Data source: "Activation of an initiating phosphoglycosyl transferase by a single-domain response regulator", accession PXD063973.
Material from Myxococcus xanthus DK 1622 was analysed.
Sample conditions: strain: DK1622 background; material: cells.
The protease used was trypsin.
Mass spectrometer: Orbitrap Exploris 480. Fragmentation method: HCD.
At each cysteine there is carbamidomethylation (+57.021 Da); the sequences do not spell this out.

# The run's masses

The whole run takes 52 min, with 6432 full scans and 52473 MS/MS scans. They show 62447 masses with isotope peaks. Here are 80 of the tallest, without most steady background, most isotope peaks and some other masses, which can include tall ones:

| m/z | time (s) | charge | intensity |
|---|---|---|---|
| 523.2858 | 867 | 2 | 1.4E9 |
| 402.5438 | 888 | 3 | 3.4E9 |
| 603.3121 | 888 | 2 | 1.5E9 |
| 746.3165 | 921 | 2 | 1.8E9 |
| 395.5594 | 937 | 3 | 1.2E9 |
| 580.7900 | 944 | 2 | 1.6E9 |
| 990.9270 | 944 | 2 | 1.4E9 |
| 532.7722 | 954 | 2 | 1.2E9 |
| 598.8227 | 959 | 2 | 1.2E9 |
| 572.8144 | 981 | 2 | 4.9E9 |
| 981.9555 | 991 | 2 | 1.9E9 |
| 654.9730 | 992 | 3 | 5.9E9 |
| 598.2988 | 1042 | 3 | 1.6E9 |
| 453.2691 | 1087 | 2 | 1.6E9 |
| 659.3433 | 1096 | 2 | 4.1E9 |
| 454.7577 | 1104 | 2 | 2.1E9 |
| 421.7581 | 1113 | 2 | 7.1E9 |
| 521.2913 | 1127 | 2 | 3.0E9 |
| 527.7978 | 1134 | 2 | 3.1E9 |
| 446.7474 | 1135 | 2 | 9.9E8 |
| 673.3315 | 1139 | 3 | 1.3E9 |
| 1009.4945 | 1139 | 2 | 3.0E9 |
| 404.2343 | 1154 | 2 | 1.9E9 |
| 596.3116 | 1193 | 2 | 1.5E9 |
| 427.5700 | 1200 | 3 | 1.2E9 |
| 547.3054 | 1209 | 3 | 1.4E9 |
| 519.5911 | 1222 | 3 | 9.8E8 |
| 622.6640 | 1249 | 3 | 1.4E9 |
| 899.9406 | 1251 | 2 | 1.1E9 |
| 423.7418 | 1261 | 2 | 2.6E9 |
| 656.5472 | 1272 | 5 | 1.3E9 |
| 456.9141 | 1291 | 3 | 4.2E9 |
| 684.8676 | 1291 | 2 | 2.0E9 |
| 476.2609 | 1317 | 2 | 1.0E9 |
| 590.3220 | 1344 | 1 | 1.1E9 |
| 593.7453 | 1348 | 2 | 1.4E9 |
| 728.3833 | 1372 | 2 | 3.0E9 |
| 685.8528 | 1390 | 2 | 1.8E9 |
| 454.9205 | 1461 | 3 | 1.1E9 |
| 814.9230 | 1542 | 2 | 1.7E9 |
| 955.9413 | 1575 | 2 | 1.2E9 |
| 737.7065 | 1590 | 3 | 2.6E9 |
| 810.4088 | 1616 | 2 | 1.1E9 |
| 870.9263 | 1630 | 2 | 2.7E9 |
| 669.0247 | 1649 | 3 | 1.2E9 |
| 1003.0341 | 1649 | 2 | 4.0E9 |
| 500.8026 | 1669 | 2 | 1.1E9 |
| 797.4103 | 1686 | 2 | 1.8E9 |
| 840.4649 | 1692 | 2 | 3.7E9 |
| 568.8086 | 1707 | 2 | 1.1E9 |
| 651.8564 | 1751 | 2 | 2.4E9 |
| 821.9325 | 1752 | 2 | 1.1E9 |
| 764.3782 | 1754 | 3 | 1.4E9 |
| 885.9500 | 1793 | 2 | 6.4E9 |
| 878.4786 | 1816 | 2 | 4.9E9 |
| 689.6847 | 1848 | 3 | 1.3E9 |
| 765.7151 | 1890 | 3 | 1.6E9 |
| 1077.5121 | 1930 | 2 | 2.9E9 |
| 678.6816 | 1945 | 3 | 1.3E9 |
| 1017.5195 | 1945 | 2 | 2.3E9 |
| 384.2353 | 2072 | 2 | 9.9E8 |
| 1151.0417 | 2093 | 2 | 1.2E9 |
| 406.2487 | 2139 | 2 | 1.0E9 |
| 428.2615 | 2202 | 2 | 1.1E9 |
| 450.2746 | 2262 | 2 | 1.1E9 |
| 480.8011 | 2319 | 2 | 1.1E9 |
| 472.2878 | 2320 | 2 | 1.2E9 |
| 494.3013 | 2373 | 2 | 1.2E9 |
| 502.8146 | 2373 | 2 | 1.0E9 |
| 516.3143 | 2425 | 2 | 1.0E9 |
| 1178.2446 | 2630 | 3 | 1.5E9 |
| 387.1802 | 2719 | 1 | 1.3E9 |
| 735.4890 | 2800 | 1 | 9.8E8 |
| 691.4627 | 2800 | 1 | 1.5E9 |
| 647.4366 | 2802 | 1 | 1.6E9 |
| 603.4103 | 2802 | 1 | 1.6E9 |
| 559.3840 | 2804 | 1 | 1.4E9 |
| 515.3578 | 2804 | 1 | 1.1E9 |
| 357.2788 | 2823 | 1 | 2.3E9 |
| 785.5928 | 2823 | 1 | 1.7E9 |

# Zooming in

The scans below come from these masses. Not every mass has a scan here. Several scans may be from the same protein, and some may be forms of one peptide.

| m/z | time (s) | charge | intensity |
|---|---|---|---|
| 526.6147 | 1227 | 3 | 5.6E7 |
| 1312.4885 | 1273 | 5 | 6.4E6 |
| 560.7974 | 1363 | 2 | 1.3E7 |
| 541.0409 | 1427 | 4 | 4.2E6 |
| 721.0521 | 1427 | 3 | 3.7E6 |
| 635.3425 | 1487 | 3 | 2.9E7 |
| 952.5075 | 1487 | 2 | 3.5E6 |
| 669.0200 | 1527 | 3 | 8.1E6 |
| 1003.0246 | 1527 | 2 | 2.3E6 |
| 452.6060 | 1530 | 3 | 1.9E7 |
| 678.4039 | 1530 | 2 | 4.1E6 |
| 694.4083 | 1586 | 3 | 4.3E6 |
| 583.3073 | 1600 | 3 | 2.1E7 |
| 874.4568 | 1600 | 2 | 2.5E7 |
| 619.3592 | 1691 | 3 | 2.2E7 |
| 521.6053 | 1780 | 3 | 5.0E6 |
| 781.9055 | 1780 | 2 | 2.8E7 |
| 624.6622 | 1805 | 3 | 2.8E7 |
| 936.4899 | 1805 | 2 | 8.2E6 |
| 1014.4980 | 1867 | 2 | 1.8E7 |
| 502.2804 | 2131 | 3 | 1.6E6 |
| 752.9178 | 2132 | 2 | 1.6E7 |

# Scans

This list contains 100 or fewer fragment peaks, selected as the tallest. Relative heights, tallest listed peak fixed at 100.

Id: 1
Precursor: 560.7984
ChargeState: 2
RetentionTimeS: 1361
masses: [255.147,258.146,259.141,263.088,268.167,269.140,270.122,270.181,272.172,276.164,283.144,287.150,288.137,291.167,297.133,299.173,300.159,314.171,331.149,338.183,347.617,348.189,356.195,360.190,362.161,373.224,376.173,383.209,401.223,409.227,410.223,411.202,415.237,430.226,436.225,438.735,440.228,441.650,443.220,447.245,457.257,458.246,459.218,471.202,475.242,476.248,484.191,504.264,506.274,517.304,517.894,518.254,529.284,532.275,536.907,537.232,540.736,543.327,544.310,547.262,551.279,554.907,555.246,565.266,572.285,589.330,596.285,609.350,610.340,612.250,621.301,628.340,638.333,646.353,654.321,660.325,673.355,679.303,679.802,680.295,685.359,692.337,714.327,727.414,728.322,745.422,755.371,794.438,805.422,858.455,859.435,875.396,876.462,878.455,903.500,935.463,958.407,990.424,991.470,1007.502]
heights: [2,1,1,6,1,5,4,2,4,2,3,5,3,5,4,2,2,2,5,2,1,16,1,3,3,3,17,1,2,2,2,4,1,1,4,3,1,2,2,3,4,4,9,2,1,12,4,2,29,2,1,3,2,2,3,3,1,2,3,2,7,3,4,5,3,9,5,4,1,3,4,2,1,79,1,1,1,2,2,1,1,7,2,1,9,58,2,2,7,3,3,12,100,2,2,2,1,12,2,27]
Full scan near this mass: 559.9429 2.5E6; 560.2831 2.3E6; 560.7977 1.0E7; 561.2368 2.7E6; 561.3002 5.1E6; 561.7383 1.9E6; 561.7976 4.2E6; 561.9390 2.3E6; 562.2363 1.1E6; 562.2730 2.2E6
Fragment ions:
y3 +SGK	291.167
y4 +G	348.189
y5 +Q	476.248
y6 +L	589.330
y7 +G	646.353
y8 +V	745.422
y9 +M	876.462
y9^2	438.735
y10 +M	1007.502
b3 +IMM	376.173
b4 +V	475.242
y5-NH3	459.218
y7-H2O	628.340
y8-H2O	727.414
y9-H2O	858.455
y9-NH3	859.435
y9-NH3^2	430.226
a4	447.245
internal MM	263.088
internal VGL	270.181
internal MVG	288.137
internal GLQ	299.173
internal GLQG	356.195
internal MVGL	401.223
Peptide candidates:
1. IMMVGLQGSGK (near certain, 99%)
Protein: Signal recognition particle protein (ffh, Q1D2W0)

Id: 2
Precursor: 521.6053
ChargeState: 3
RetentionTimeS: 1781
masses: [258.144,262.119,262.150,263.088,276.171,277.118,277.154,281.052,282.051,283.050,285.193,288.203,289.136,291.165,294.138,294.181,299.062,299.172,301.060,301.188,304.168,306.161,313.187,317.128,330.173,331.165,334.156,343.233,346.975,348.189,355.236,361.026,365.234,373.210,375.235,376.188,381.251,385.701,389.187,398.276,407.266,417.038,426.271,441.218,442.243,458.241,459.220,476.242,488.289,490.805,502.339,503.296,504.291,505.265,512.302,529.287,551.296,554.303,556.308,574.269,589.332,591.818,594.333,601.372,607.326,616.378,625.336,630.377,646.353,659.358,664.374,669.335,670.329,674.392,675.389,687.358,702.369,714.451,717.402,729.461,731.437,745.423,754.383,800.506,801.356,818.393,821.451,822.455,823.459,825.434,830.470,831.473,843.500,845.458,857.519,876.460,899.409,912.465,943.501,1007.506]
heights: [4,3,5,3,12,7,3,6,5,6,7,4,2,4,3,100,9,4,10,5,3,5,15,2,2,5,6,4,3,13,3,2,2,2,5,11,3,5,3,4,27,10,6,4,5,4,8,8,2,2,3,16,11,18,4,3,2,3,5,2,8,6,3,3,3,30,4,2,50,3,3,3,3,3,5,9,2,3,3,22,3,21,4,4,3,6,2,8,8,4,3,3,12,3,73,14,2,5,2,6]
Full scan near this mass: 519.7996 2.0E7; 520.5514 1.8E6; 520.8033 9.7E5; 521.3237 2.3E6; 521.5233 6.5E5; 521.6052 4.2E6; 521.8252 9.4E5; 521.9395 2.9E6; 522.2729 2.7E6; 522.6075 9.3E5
Against scan 1, this peptide measures about 442.21 Da heavier. The peaks in common include scan 1's y3, y4, y5, y6, y7, y8, y9 and y10. Shifted by that mass: that scan's b3 to 818.393 (b8 here).
Fragment ions:
y3 +SGK	291.165
y4 +G	348.189
y5 +Q	476.242
y6 +L	589.332
y7 +G	646.353
y8 +V	745.423
y8^2	373.210
y9 +M	876.460
y10 +M	1007.506
b3 +GQL	299.172
b6 +SGI	556.308
b7 +M	687.358
b8 +M	818.393
y4-H2O	330.173
y4-NH3	331.165
y5-H2O	458.241
y5-NH3	459.220
b7-H2O	669.335
b7-NH3	670.329
b8-NH3	801.356
a7	659.358
internal LSG	258.144
internal SGIM	389.187
Peptide candidates:
1. GQLSGIMMVGLQGSGK (near certain, 99%)
Protein: Signal recognition particle protein (ffh, Q1D2W0)
Looks chimeric with: ALGALLQLSR, 2+, precursor 521.32. Ions: y2 262.150, b4 313.187, y3 375.235, b5 426.271, y4 503.296, y5 616.378, y6 729.461, y7 800.506, y8 857.519

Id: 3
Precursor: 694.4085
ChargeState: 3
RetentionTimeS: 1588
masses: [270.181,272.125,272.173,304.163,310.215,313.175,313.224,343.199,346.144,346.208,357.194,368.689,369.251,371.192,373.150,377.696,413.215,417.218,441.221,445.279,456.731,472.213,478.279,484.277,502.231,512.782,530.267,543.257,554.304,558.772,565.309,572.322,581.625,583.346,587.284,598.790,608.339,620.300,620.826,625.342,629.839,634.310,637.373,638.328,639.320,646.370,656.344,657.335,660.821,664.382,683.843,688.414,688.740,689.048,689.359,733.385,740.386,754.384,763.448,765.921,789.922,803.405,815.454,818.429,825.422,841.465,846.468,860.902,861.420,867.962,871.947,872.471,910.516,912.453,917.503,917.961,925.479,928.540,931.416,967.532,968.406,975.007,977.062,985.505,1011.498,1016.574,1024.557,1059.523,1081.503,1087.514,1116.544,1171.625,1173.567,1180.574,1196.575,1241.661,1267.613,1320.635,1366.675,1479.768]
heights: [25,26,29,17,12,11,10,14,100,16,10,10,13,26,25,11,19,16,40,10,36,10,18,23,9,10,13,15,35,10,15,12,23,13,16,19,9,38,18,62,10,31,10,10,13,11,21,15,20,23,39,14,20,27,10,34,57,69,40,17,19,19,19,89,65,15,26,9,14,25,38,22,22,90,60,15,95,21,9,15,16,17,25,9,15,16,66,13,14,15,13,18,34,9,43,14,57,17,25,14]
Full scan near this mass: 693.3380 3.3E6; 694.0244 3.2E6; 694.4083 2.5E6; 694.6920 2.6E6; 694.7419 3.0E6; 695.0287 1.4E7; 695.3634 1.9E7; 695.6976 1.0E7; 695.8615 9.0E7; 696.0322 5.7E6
Fragment ions:
y11^2	637.373
y14^2 +AAD	765.921
y15^2 +V	815.454
y17^2 +LL	928.540
y18^2 +P	977.062
y10-NH3^2	572.322
precursor-H2O^3	688.414
precursor-NH3^3	688.740
Peptide candidates:
1. KPLLVAADIYRPAAVDQLK (very likely, 90%)
Protein: Signal recognition particle protein (ffh, Q1D2W0)
Looks chimeric with: IGAVHSVVFGGFSAEALHER, 3+, precursor 695.03. Ions: y2 304.163, y3 441.221, b5 478.279, y4 554.304, b6 565.309, y5 625.342, b7 664.382, y6 754.384, b8 763.448, y7 825.422, b9 910.516, y8 912.453, b11 1024.557, y9 1059.523, y10 1116.544, b12 1171.625, y11 1173.567, y12 1320.635

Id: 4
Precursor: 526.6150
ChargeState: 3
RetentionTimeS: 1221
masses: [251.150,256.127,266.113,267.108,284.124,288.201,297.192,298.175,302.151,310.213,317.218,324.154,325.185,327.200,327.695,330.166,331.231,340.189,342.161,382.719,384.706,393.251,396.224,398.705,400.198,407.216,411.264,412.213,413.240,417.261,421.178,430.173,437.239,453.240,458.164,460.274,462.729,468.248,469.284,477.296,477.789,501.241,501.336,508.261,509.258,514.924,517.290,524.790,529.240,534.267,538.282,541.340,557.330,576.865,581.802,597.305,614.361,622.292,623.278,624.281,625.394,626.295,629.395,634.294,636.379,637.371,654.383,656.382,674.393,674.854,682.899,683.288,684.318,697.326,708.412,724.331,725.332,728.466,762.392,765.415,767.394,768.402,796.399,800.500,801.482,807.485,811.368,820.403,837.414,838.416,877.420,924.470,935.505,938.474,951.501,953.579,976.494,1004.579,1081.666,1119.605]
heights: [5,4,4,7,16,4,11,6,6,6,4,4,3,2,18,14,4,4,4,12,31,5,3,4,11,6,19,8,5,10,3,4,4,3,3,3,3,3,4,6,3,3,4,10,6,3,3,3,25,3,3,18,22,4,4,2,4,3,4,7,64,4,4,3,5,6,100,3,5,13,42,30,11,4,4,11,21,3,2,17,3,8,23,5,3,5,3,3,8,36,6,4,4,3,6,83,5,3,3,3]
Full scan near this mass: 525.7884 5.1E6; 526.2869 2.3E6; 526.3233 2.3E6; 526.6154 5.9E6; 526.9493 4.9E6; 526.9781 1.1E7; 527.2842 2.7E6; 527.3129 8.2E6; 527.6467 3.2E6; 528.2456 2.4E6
Fragment ions:
y3 +LAK	331.231
y4 +E	460.274
y5 +P	557.330
y6 +P	654.383
y6^2	327.695
b3 +VYH	400.198
b4 +E	529.240
b5 +P	626.295
b6^2 +G	342.161
b7 +I	796.399
b7^2	398.705
b8^2 +Q	462.729
y7-NH3	765.415
y7-H2O^2	382.719
a7	768.402
internal EPG-H2O	266.113
internal EPG	284.124
internal PPE	324.154
internal PEL	340.189
internal PGIQ	396.224
internal YHE	430.173
internal PPEL	437.239
Peptide candidates:
1. VYHEPGIQPPELAK (near certain, 99%)
Protein: Signal recognition particle protein (ffh, Q1D2W0)

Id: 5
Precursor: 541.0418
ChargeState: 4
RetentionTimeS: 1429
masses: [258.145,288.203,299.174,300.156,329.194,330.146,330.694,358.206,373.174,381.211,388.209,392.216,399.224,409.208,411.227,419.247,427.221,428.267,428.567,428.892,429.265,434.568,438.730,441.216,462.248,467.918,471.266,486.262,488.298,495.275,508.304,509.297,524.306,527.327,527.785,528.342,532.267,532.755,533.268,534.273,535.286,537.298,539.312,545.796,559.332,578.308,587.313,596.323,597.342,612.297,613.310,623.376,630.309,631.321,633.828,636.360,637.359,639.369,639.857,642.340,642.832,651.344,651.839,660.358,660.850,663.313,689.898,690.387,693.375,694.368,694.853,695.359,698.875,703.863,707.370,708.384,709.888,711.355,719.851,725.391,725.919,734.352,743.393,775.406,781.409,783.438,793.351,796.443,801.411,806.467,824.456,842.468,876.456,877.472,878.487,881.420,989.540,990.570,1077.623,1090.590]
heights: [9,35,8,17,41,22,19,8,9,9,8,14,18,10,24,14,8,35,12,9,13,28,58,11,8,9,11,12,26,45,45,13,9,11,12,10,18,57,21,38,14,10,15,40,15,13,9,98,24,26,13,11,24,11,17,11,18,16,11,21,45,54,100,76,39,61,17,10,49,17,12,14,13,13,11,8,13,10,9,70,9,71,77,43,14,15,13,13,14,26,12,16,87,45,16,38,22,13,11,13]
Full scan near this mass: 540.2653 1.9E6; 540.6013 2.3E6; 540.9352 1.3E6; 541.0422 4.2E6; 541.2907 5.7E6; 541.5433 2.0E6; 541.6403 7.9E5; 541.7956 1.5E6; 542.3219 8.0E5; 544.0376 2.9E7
Fragment ions:
y4	488.298
y5 +A	559.332
y6^2 +T	330.694
y7 +D	775.406
y7^2	388.209
y8 +T	876.456
y8^2	438.730
y9 +I	989.540
y9^2	495.275
y10 +T	1090.590
y10^2	545.796
y11^2 +T	596.323
y12^2 +Q	660.358
y13^2 +V	709.888
b2 +EK	258.145
b6	630.309
b7 +L	743.393
b8 +V	842.468
y4-NH3	471.266
y9-H2O^2	486.262
y11-H2O^2	587.313
y12-H2O^2	651.344
y12-NH3^2	651.839
b4-NH3	427.221
b6-H2O	612.297
b7-H2O	725.391
b8-H2O	824.456
b11-NH3^2	578.308
internal GEL	300.156
internal SVGE	373.174
internal VGEL	399.224
Peptide candidates:
1. EKSVGELVQTTITDTAGQKR (near certain, 99%)
Protein: Signal recognition particle protein (ffh, Q1D2W0)
Looks chimeric with: EAFAEDMLR, 2+, precursor 541.25. Ions: y2 288.203, y3 419.247, y4 534.273, y5 663.313, y6 734.352, y7 881.420

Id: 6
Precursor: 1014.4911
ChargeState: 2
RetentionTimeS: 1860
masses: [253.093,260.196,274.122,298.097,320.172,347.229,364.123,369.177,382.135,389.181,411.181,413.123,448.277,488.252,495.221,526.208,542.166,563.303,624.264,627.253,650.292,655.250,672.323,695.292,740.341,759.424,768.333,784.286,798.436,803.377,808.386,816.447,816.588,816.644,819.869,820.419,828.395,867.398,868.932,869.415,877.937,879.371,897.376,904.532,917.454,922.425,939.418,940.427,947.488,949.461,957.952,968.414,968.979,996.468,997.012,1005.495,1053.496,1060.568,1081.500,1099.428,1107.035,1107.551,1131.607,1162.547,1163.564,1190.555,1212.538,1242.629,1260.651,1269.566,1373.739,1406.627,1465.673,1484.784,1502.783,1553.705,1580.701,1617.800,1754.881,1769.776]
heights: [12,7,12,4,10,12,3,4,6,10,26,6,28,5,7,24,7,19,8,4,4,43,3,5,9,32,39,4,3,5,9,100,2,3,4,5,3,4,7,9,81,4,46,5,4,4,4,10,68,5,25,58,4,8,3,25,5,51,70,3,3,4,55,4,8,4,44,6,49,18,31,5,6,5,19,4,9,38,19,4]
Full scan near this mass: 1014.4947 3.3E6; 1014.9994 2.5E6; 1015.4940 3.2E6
Fragment ions:
y2 +LK	260.196
y3 +S	347.229
y4 +T	448.277
y5 +D	563.303
y7 +PV	759.424
y8 +G	816.447
y9 +M	947.488
y10 +L	1060.568
y11 +A	1131.607
y12 +E	1260.651
y13 +L	1373.739
y14 +E	1502.783
y15 +D	1617.800
y16^2 +H	877.937
y17^2 +C	957.952
b2 +IC	274.122
b3 +H	411.181
b4 +D	526.208
b5 +E	655.250
b6 +L	768.333
b7 +E	897.376
b8 +A	968.414
b9 +L	1081.500
b10 +M	1212.538
b11 +G	1269.566
b13 +PV	1465.673
b14 +D	1580.701
y8-H2O	798.436
y12-H2O	1242.629
y16-H2O^2	868.932
y16-NH3^2	869.415
b7-H2O	879.371
a5	627.253
a6	740.341
precursor-H2O^2	1005.495
internal HD	253.093
internal CH	298.097
internal HDE-H2O	364.123
internal GPVD	369.177
internal HDE	382.135
internal CHD	413.123
internal HDEL	495.221
internal CHDE	542.166
Peptide candidates:
1. ICHDELEALMGPVDTSLK (near certain, 99%)
Protein: Signal recognition particle protein (ffh, Q1D2W0)

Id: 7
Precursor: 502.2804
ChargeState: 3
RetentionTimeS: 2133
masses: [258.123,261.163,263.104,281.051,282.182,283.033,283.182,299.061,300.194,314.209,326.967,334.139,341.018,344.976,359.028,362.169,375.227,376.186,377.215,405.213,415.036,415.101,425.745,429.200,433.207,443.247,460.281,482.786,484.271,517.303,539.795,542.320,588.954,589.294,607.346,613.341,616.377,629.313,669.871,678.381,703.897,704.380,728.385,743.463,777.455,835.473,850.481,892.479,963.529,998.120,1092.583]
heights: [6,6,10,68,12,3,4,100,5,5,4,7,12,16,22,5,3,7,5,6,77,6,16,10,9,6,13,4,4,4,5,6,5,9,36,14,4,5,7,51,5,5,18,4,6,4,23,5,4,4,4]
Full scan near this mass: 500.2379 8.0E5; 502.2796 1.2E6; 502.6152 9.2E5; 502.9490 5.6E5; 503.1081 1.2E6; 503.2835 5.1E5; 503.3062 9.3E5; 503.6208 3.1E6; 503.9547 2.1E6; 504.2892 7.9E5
Fragment ions:
y4	460.281
y5 +F	607.346
y6 +A	678.381
y7 +V	777.455
y8 +D	892.479
y9 +A	963.529
b3 +VSL	300.194
b5 +LE	542.320
b7 +AD	728.385
y4-NH3	443.247
b3-H2O	282.182
internal SLL	314.209
internal AFD	334.139
internal FDV	362.169
internal LEAD	429.200
internal DVAF	433.207
Peptide candidates:
1. VSLLEADVAFDVVK (near certain, 99%)
Protein: Signal recognition particle protein (ffh, Q1D2W0)

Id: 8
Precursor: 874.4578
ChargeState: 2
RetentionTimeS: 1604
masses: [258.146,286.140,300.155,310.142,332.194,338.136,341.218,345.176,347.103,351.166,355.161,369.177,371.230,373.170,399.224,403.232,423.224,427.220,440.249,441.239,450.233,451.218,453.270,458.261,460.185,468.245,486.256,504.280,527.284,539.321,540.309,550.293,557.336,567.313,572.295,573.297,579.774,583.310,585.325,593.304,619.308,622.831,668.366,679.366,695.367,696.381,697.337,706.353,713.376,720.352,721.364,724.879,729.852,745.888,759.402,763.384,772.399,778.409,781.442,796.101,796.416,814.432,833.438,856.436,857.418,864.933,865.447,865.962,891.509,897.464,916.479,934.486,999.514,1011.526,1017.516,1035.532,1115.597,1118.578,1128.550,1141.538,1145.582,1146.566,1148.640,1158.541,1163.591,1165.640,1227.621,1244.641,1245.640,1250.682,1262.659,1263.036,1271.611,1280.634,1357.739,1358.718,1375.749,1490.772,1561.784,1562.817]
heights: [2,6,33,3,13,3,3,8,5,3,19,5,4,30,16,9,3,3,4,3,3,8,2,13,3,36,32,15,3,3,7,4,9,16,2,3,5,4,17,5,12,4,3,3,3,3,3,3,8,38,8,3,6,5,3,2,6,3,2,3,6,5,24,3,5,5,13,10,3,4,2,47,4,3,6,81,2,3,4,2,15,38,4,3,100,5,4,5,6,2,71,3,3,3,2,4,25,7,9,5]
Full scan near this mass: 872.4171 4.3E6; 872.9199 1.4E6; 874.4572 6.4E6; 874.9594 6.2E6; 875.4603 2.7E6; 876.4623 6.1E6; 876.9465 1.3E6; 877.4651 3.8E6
Fragment ions:
y3 +GQK	332.194
y4 +A	403.232
y5 +T	504.280
y6 +D	619.308
y7 +T	720.352
y8 +I	833.438
y9 +T	934.486
y10 +T	1035.532
y11 +Q	1163.591
y12 +V	1262.659
y13 +L	1375.749
b4	373.170
b5 +L	486.256
b6 +V	585.325
b7 +Q	713.376
b8 +T	814.432
b12	1244.641
y2-NH3	258.146
y9-H2O	916.479
y10-H2O	1017.516
y11-H2O	1145.582
y11-NH3	1146.566
y11-H2O^2	573.297
y12-NH3	1245.640
y12-H2O^2	622.831
y13-H2O	1357.739
y13-NH3	1358.718
y13-H2O^2	679.366
y15-H2O^2	772.399
b4-H2O	355.161
b5-H2O	468.245
b6-H2O	567.313
b7-H2O	695.367
b8-H2O	796.416
b9-H2O	897.464
b12-NH3	1227.621
a4	345.176
a5	458.261
precursor-H2O^2	865.447
internal VGE	286.140
internal GEL	300.155
internal LVQ	341.218
internal VGEL	399.224
Peptide candidates:
1. SVGELVQTTITDTAGQK (near certain, 99%)
Protein: Signal recognition particle protein (ffh, Q1D2W0)

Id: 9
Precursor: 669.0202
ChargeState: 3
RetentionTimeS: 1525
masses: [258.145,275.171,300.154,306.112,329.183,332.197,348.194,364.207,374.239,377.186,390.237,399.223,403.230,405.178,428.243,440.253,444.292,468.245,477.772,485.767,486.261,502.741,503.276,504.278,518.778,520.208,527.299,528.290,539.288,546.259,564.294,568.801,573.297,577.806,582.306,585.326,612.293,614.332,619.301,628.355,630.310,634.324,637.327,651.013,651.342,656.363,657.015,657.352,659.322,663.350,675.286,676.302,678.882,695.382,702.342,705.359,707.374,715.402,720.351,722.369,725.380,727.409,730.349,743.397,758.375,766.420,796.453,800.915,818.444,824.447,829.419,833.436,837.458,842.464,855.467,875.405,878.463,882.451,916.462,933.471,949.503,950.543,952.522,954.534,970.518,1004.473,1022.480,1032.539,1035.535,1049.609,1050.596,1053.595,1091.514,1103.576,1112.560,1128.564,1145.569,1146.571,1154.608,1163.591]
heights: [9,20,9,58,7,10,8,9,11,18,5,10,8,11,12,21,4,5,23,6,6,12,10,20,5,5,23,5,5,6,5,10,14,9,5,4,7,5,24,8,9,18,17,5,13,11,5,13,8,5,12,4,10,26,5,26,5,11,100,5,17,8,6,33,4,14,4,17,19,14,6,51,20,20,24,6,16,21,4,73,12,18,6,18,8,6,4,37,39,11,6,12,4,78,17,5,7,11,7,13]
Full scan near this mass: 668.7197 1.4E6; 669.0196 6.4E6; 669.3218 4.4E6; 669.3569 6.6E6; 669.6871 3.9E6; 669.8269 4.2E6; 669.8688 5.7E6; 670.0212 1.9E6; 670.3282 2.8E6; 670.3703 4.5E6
Against scan 5, the neutral mass is about 156.10 Da lighter. Shared peaks include scan 5's b2, b6, b7 and b8. Shifted by that mass: scan 5's y4 to 332.197 (y3 here), y5 to 403.230 (y4 here), y7 to 619.301 (y6 here), y8 to 720.351 (y7 here), y9 to 833.436 (y8 here).
Fragment ions:
y2 +QK	275.171
y3 +G	332.197
y4 +A	403.230
y5 +T	504.278
y6 +D	619.301
y7 +T	720.351
y8 +I	833.436
y10 +TT	1035.535
y11 +Q	1163.591
y11^2	582.306
b2 +EK	258.145
b6	630.310
b7 +L	743.397
b8 +V	842.464
b9 +Q	970.518
b9^2	485.767
y5-H2O	486.261
y7-H2O	702.342
y11-H2O	1145.569
y11-NH3	1146.571
y11-H2O^2	573.297
b6-H2O	612.293
b7-H2O	725.380
b8-H2O	824.447
b11-H2O	1154.608
b11-H2O^2	577.806
a7	715.402
precursor-NH3^3	663.350
internal GEL	300.154
internal VQT	329.183
internal VGEL	399.223
Peptide candidates:
1. EKSVGELVQTTITDTAGQK (near certain, 99%)
Protein: Signal recognition particle protein (ffh, Q1D2W0)
Looks chimeric with: SM(+15.99)AVDLAMEVAGK, 2+, precursor 669.32. Ions: b3 306.112, y4 374.239, b4 405.178, b5 520.208, y6 634.324, y7 705.359, y8 818.444, y9 933.471, y10 1032.539, y11 1103.576

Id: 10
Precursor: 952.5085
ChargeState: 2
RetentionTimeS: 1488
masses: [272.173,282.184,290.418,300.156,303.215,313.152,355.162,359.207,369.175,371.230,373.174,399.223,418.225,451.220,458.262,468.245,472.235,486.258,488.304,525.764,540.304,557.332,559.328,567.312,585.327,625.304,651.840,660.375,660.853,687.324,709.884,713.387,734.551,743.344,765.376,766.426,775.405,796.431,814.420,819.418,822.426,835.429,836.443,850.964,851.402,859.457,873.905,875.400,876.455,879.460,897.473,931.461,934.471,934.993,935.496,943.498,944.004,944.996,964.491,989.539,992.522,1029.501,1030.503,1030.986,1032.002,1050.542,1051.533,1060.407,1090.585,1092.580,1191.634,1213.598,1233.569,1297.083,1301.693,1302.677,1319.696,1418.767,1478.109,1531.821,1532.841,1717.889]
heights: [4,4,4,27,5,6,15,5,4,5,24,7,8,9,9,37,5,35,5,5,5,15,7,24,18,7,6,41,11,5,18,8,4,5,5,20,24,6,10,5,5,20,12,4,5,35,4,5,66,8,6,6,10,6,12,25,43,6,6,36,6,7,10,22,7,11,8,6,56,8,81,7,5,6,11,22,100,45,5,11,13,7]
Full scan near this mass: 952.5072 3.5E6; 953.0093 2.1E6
Against scan 8, the neutral mass is about 156.10 Da heavier. Shared peaks include that scan's b4, b5, b6, b7 and b8. Moved by the same mass: scan 8's y4 to 559.328 (y5 here), y5 to 660.375 (y6 here), y6 to 775.405 (y7 here), y7 to 876.455 (y8 here), y8 to 989.539 (y9 here).
Fragment ions:
y2 +KR	303.215
y5 +AGQ	559.328
y6 +T	660.375
y7 +D	775.405
y8 +T	876.455
y9 +I	989.539
y10 +T	1090.585
y11 +T	1191.634
y12 +Q	1319.696
y13 +V	1418.767
y13^2	709.884
y14 +L	1531.821
y14^2	766.426
y16 +GE	1717.889
y16^2	859.457
b4	373.174
b5 +L	486.258
b6 +V	585.327
b7 +Q	713.387
b8 +T	814.420
y12-H2O	1301.693
y12-NH3	1302.677
y12-NH3^2	651.840
y15-NH3^2	822.426
b4-H2O	355.162
b5-H2O	468.245
b6-H2O	567.312
b8-H2O	796.431
b9-H2O	897.473
a5	458.262
a6	557.332
precursor-H2O^2	943.498
precursor-NH3^2	944.004
internal GEL	300.156
internal VGEL	399.223
Peptide candidates:
1. SVGELVQTTITDTAGQKR (near certain, 99%)
Protein: Signal recognition particle protein (ffh, Q1D2W0)

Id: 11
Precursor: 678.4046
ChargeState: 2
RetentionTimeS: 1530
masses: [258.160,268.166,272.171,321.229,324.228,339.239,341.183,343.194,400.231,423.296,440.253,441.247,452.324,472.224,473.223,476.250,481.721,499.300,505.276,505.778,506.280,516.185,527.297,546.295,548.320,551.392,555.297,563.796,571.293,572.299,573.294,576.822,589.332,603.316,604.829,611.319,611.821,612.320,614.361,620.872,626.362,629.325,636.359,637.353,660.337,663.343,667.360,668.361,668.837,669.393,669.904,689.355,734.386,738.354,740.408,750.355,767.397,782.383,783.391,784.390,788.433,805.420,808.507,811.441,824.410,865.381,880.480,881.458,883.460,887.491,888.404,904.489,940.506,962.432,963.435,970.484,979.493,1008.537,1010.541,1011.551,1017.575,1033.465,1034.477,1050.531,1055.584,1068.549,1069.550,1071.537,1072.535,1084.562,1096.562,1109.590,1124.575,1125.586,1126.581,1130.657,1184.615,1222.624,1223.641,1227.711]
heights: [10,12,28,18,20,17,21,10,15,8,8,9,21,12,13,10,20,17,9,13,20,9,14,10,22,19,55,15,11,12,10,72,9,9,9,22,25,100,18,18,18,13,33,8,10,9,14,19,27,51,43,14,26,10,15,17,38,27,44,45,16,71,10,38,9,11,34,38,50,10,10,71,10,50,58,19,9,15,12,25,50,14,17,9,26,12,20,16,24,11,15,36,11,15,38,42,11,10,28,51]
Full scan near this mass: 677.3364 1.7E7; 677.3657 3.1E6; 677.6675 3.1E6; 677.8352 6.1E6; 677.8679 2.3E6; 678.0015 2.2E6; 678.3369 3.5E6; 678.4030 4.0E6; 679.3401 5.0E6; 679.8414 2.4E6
Fragment ions:
y2 +RP	272.171
y4 +IY	548.320
y5 +D	663.343
y6 +A	734.386
y7 +A	805.420
y8 +V	904.489
y9 +L	1017.575
y10 +L	1130.657
y11 +P	1227.711
y11^2	614.361
b3 +KPL	339.239
b4 +L	452.324
b5 +V	551.392
b11^2	620.872
b3-H2O	321.229
internal PLL	324.228
internal PLLV	423.296
Peptide candidates:
1. KPLLVAADIYRP (near certain, 99%)
Protein: Signal recognition particle protein (ffh, Q1D2W0)

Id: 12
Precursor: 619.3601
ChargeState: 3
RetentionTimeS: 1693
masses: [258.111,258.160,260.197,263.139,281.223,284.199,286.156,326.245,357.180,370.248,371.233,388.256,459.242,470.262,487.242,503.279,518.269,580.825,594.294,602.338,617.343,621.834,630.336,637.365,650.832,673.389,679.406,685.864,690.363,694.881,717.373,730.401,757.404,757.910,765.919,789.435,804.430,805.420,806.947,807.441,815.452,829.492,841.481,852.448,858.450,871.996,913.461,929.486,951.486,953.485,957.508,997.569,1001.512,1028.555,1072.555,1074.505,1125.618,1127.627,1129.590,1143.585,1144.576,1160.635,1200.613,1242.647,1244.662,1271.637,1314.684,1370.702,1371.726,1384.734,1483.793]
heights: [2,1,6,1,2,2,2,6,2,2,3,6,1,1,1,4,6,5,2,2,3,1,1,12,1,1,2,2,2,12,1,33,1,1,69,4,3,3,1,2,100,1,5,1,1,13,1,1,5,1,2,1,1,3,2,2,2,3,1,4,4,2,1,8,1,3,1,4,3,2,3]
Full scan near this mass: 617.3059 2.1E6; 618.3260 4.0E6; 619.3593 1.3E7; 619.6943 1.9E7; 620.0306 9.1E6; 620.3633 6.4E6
Compared with scan 3, the neutral mass is about 225.15 Da lighter. Shared peaks include that scan's y11^2, y14^2 and y15^2.
Fragment ions:
y2 +LK	260.197
y3 +Q	388.256
y4 +D	503.279
y6 +AV	673.389
y8 +PA	841.481
y10 +YR	1160.635
y10^2	580.825
y11^2 +I	637.365
y12^2 +D	694.881
y13^2 +A	730.401
y14^2 +A	765.919
y15^2 +V	815.452
y16^2 +L	871.996
b3 +LLV	326.245
y3-H2O	370.248
y3-NH3	371.233
y12-NH3	1371.726
y14-NH3^2	757.404
y15-NH3^2	806.947
internal AAD	258.111
internal LVA	284.199
internal DQL	357.180
y14-NH3^2 isotope	757.910
Peptide candidates:
1. LLVAADIYRPAAVDQLK (near certain, 99%)
Protein: Signal recognition particle protein (ffh, Q1D2W0)

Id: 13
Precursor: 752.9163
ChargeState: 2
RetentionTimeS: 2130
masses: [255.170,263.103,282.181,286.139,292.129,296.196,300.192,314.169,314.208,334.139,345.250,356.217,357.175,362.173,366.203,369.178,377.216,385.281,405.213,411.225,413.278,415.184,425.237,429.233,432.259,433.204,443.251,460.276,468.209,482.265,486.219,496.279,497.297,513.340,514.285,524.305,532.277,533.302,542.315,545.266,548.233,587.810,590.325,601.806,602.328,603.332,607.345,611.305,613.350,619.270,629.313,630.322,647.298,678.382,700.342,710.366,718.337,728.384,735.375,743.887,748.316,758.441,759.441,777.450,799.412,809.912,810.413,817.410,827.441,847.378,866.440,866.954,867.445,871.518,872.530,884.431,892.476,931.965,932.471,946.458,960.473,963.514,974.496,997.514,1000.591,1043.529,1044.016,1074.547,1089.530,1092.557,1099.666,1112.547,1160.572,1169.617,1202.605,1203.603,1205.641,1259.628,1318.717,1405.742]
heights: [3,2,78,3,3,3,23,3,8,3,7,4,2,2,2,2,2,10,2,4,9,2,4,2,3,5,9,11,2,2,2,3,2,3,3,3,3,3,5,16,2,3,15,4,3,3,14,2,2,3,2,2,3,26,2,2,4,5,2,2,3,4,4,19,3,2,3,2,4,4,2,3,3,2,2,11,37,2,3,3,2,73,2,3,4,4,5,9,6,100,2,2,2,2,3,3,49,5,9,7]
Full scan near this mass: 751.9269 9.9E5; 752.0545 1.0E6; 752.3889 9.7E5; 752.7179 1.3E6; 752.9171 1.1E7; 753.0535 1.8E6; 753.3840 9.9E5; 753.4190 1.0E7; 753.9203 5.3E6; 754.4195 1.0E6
The same neutral mass as scan 7, at another charge and at about the same time. Recurring here: scan 7's b5, b7, y4, y5, y6, y7, y8 and y9.
Fragment ions:
y3 +VVK	345.250
y4 +D	460.276
y5 +F	607.345
y6 +A	678.382
y7 +V	777.450
y8 +D	892.476
y9 +A	963.514
y9^2	482.265
y10 +E	1092.557
y11 +L	1205.641
y11^2	603.332
y12 +L	1318.717
y13 +S	1405.742
b3 +VSL	300.192
b4 +L	413.278
b5 +E	542.315
b6 +A	613.350
b7 +D	728.384
b8 +V	827.441
b11 +AFD	1160.572
y4-NH3	443.251
y5-NH3	590.325
y7-H2O	759.441
y10-H2O	1074.547
b3-H2O	282.181
b5-H2O	524.305
b7-H2O	710.366
a4	385.281
internal FD	263.103
internal ADV	286.139
internal SLL-H2O	296.196
internal LEA	314.169
internal SLL	314.208
internal AFD	334.139
internal LLE	356.217
internal ADVA	357.175
internal FDV	362.173
internal EADV	415.184
Peptide candidates:
1. VSLLEADVAFDVVK (near certain, 99%)
Protein: Signal recognition particle protein (ffh, Q1D2W0)
Looks chimeric with: VAPPFKEVEFDIMYGTGISR, 3+, precursor 752.72. Ions: y4 432.259, y5 533.302, y8 884.431, y9 997.514, y10 1112.547, b11 1259.628

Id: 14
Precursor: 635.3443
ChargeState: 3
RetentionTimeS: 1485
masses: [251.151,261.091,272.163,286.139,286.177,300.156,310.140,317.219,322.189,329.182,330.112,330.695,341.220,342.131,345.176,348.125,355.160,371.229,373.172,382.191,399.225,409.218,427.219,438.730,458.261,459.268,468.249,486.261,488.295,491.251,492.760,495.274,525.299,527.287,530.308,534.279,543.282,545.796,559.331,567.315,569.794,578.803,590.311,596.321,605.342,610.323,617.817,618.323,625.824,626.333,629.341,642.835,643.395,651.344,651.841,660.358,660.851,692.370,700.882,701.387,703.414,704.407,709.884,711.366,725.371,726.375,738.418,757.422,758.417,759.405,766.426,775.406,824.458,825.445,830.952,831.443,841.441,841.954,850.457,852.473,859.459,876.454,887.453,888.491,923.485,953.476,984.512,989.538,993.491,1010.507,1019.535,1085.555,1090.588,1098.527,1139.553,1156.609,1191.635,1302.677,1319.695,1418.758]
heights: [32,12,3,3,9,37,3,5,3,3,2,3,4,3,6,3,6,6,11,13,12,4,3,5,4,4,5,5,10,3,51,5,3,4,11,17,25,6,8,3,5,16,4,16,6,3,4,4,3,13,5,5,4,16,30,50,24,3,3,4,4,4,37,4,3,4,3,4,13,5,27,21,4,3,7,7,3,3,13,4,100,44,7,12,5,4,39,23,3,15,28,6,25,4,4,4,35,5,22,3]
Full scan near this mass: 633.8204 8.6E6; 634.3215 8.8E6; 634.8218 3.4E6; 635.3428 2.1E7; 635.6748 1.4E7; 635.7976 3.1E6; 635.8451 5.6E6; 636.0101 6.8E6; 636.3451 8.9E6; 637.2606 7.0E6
The same neutral mass as scan 10, in a different charge state and at about the same time. The peaks in common include that scan's y9, y10, y11, y12, y13, y13^2, y14^2 and y16^2.
Fragment ions:
y4	488.295
y5 +A	559.331
y6^2 +T	330.695
y7 +D	775.406
y8 +T	876.454
y8^2	438.730
y9 +I	989.538
y9^2	495.274
y10 +T	1090.588
y10^2	545.796
y11 +T	1191.635
y11^2	596.321
y12 +Q	1319.695
y13 +V	1418.758
y13^2	709.884
y14^2 +L	766.426
y15^2 +E	830.952
y16^2 +G	859.459
b4	373.172
b5 +L	486.261
y12-NH3	1302.677
y12-H2O^2	651.344
y12-NH3^2	651.841
y13-H2O^2	700.882
y14-H2O^2	757.422
y16-H2O^2	850.457
b4-H2O	355.160
b5-H2O	468.249
b6-H2O	567.315
a4	345.176
a5	458.261
precursor-H2O^3	629.341
internal VGE	286.139
internal GEL	300.156
internal VQT	329.182
internal LVQ	341.220
internal VGEL	399.225
y13-H2O^2 isotope	701.387
Peptide candidates:
1. SVGELVQTTITDTAGQKR (very likely, 90%)
Protein: Signal recognition particle protein (ffh, Q1D2W0)

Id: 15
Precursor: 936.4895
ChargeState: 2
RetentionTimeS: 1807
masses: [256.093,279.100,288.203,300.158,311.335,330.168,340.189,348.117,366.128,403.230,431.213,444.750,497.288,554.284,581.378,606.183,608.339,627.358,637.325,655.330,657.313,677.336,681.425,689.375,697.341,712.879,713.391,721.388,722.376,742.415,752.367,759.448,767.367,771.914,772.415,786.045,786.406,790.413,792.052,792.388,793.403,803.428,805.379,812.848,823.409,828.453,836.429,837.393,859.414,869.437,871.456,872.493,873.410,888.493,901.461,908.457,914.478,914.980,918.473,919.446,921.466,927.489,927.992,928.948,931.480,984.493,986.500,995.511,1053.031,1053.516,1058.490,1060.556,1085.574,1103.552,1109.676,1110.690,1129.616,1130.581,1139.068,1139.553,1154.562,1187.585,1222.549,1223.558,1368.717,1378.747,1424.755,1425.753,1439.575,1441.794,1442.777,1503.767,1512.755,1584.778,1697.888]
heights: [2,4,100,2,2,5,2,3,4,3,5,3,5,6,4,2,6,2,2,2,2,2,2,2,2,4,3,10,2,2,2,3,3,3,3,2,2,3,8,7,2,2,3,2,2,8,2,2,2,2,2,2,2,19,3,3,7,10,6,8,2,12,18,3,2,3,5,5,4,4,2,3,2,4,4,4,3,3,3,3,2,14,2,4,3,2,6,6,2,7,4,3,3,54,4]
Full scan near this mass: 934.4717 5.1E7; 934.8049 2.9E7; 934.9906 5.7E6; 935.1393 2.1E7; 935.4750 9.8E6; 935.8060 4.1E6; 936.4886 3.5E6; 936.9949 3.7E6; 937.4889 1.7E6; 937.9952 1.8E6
Fragment ions:
y2 +IR	288.203
y3 +D	403.230
y6 +SLR	759.448
y7 +E	888.493
y10^2 +LVD	608.339
y12^2 +PE	721.388
y13^2 +T	771.914
y14^2 +L	828.453
b3 +SEL	330.168
b4 +T	431.213
b6 +PE	657.313
b9 +LVD	984.493
b14	1584.778
y6-NH3	742.415
y7-NH3	871.456
y8-NH3	986.500
y9-NH3	1085.574
y12-NH3	1424.755
y12-NH3^2	712.879
precursor-H2O^2	927.489
internal PEL	340.189
internal PELVD	554.284
y13^2 isotope	772.415
precursor-H2O^2 isotope	927.992
y12-NH3 isotope	1425.753
Peptide candidates:
1. SELTPELVDESLRDIR (near certain, 99%)
Protein: Signal recognition particle protein (ffh, Q1D2W0)

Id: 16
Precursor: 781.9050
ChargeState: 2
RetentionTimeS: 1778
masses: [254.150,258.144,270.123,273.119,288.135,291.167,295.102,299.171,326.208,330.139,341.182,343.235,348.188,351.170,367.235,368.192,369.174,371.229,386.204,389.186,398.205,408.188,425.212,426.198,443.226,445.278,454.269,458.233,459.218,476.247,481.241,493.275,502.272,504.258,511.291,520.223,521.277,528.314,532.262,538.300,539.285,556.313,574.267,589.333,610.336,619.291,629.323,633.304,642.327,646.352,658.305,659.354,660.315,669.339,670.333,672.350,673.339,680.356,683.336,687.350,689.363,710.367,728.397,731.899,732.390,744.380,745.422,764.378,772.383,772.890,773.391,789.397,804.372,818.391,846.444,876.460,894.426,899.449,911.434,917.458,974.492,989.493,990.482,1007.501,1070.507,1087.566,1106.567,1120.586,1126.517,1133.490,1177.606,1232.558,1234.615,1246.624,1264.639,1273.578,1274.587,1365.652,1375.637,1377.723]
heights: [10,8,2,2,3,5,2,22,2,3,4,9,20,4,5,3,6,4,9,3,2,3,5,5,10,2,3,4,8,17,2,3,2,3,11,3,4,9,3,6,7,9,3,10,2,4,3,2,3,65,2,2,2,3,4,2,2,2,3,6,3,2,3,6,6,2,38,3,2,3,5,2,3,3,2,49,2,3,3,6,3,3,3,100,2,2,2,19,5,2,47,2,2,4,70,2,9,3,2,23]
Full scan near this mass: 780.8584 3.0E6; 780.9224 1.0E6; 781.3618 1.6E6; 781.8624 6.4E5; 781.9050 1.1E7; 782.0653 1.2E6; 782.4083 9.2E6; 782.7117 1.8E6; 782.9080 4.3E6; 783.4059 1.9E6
Same neutral mass as scan 2, at another charge and at about the same time. Recurring here: that scan's y3, y4, y5, y6, y7, y8, y9 and y10.
Fragment ions:
y3 +SGK	291.167
y4 +G	348.188
y5 +Q	476.247
y6 +L	589.333
y7 +G	646.352
y8 +V	745.422
y9 +M	876.460
y10 +M	1007.501
y10^2	504.258
y11 +I	1120.586
y12 +G	1177.606
y13 +S	1264.639
y14 +L	1377.723
y14^2	689.363
b3 +GQL	299.171
b4 +S	386.204
b5 +G	443.226
b6 +I	556.313
b7 +M	687.350
b8 +M	818.391
b9 +V	917.458
b11 +GL	1087.566
y5-H2O	458.233
y5-NH3	459.218
y7-NH3	629.323
y8-NH3	728.397
y10-H2O	989.493
y10-NH3	990.482
y13-H2O	1246.624
y14-H2O^2	680.356
b4-H2O	368.192
b4-NH3	369.174
b5-H2O	425.212
b5-NH3	426.198
b6-H2O	538.300
b6-NH3	539.285
b7-H2O	669.339
b9-H2O	899.449
a6	528.314
a7	659.354
precursor-NH3^2	773.391
internal LSG	258.144
internal QGS	273.119
internal QGSG	330.139
internal LSGI	371.229
internal SGIM	389.186
Peptide candidates:
1. GQLSGIMMVGLQGSGK (near certain, 99%)
Protein: Signal recognition particle protein (ffh, Q1D2W0)

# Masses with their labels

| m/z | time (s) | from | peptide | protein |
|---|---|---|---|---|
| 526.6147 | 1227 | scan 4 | VYHEPGIQPPELAK | ffh |
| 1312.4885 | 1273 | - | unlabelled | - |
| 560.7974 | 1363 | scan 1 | IMMVGLQGSGK | ffh |
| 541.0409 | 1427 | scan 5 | EKSVGELVQTTITDTAGQKR | ffh |
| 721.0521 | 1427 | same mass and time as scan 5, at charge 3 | EKSVGELVQTTITDTAGQKR | ffh |
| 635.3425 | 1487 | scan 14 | SVGELVQTTITDTAGQKR | ffh |
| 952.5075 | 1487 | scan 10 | SVGELVQTTITDTAGQKR | ffh |
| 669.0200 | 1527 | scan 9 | EKSVGELVQTTITDTAGQK | ffh |
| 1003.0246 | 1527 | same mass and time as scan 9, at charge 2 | EKSVGELVQTTITDTAGQK | ffh |
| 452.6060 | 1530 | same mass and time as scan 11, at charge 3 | KPLLVAADIYRP | ffh |
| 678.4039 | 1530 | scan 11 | KPLLVAADIYRP | ffh |
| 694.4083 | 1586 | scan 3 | KPLLVAADIYRPAAVDQLK | ffh |
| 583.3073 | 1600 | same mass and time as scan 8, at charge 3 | SVGELVQTTITDTAGQK | ffh |
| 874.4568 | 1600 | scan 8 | SVGELVQTTITDTAGQK | ffh |
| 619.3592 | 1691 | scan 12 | LLVAADIYRPAAVDQLK | ffh |
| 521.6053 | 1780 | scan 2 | GQLSGIMMVGLQGSGK | ffh |
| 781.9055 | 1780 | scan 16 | GQLSGIMMVGLQGSGK | ffh |
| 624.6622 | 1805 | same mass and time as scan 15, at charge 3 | SELTPELVDESLRDIR | ffh |
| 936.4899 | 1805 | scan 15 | SELTPELVDESLRDIR | ffh |
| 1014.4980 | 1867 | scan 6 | ICHDELEALMGPVDTSLK | ffh |
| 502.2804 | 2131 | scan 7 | VSLLEADVAFDVVK | ffh |
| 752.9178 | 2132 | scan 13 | VSLLEADVAFDVVK | ffh |

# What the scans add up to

- Scans 1, 2, 3, 4, 5, 6, 7, 8, 9, 10, 11, 12, 13, 14, 15 and 16: 13 peptides of Signal recognition particle protein (ffh, Q1D2W0). These scans cover residues 20-49, 57-76, 87-104, 109-124, 141-159 and 169-182 of its 548 residues.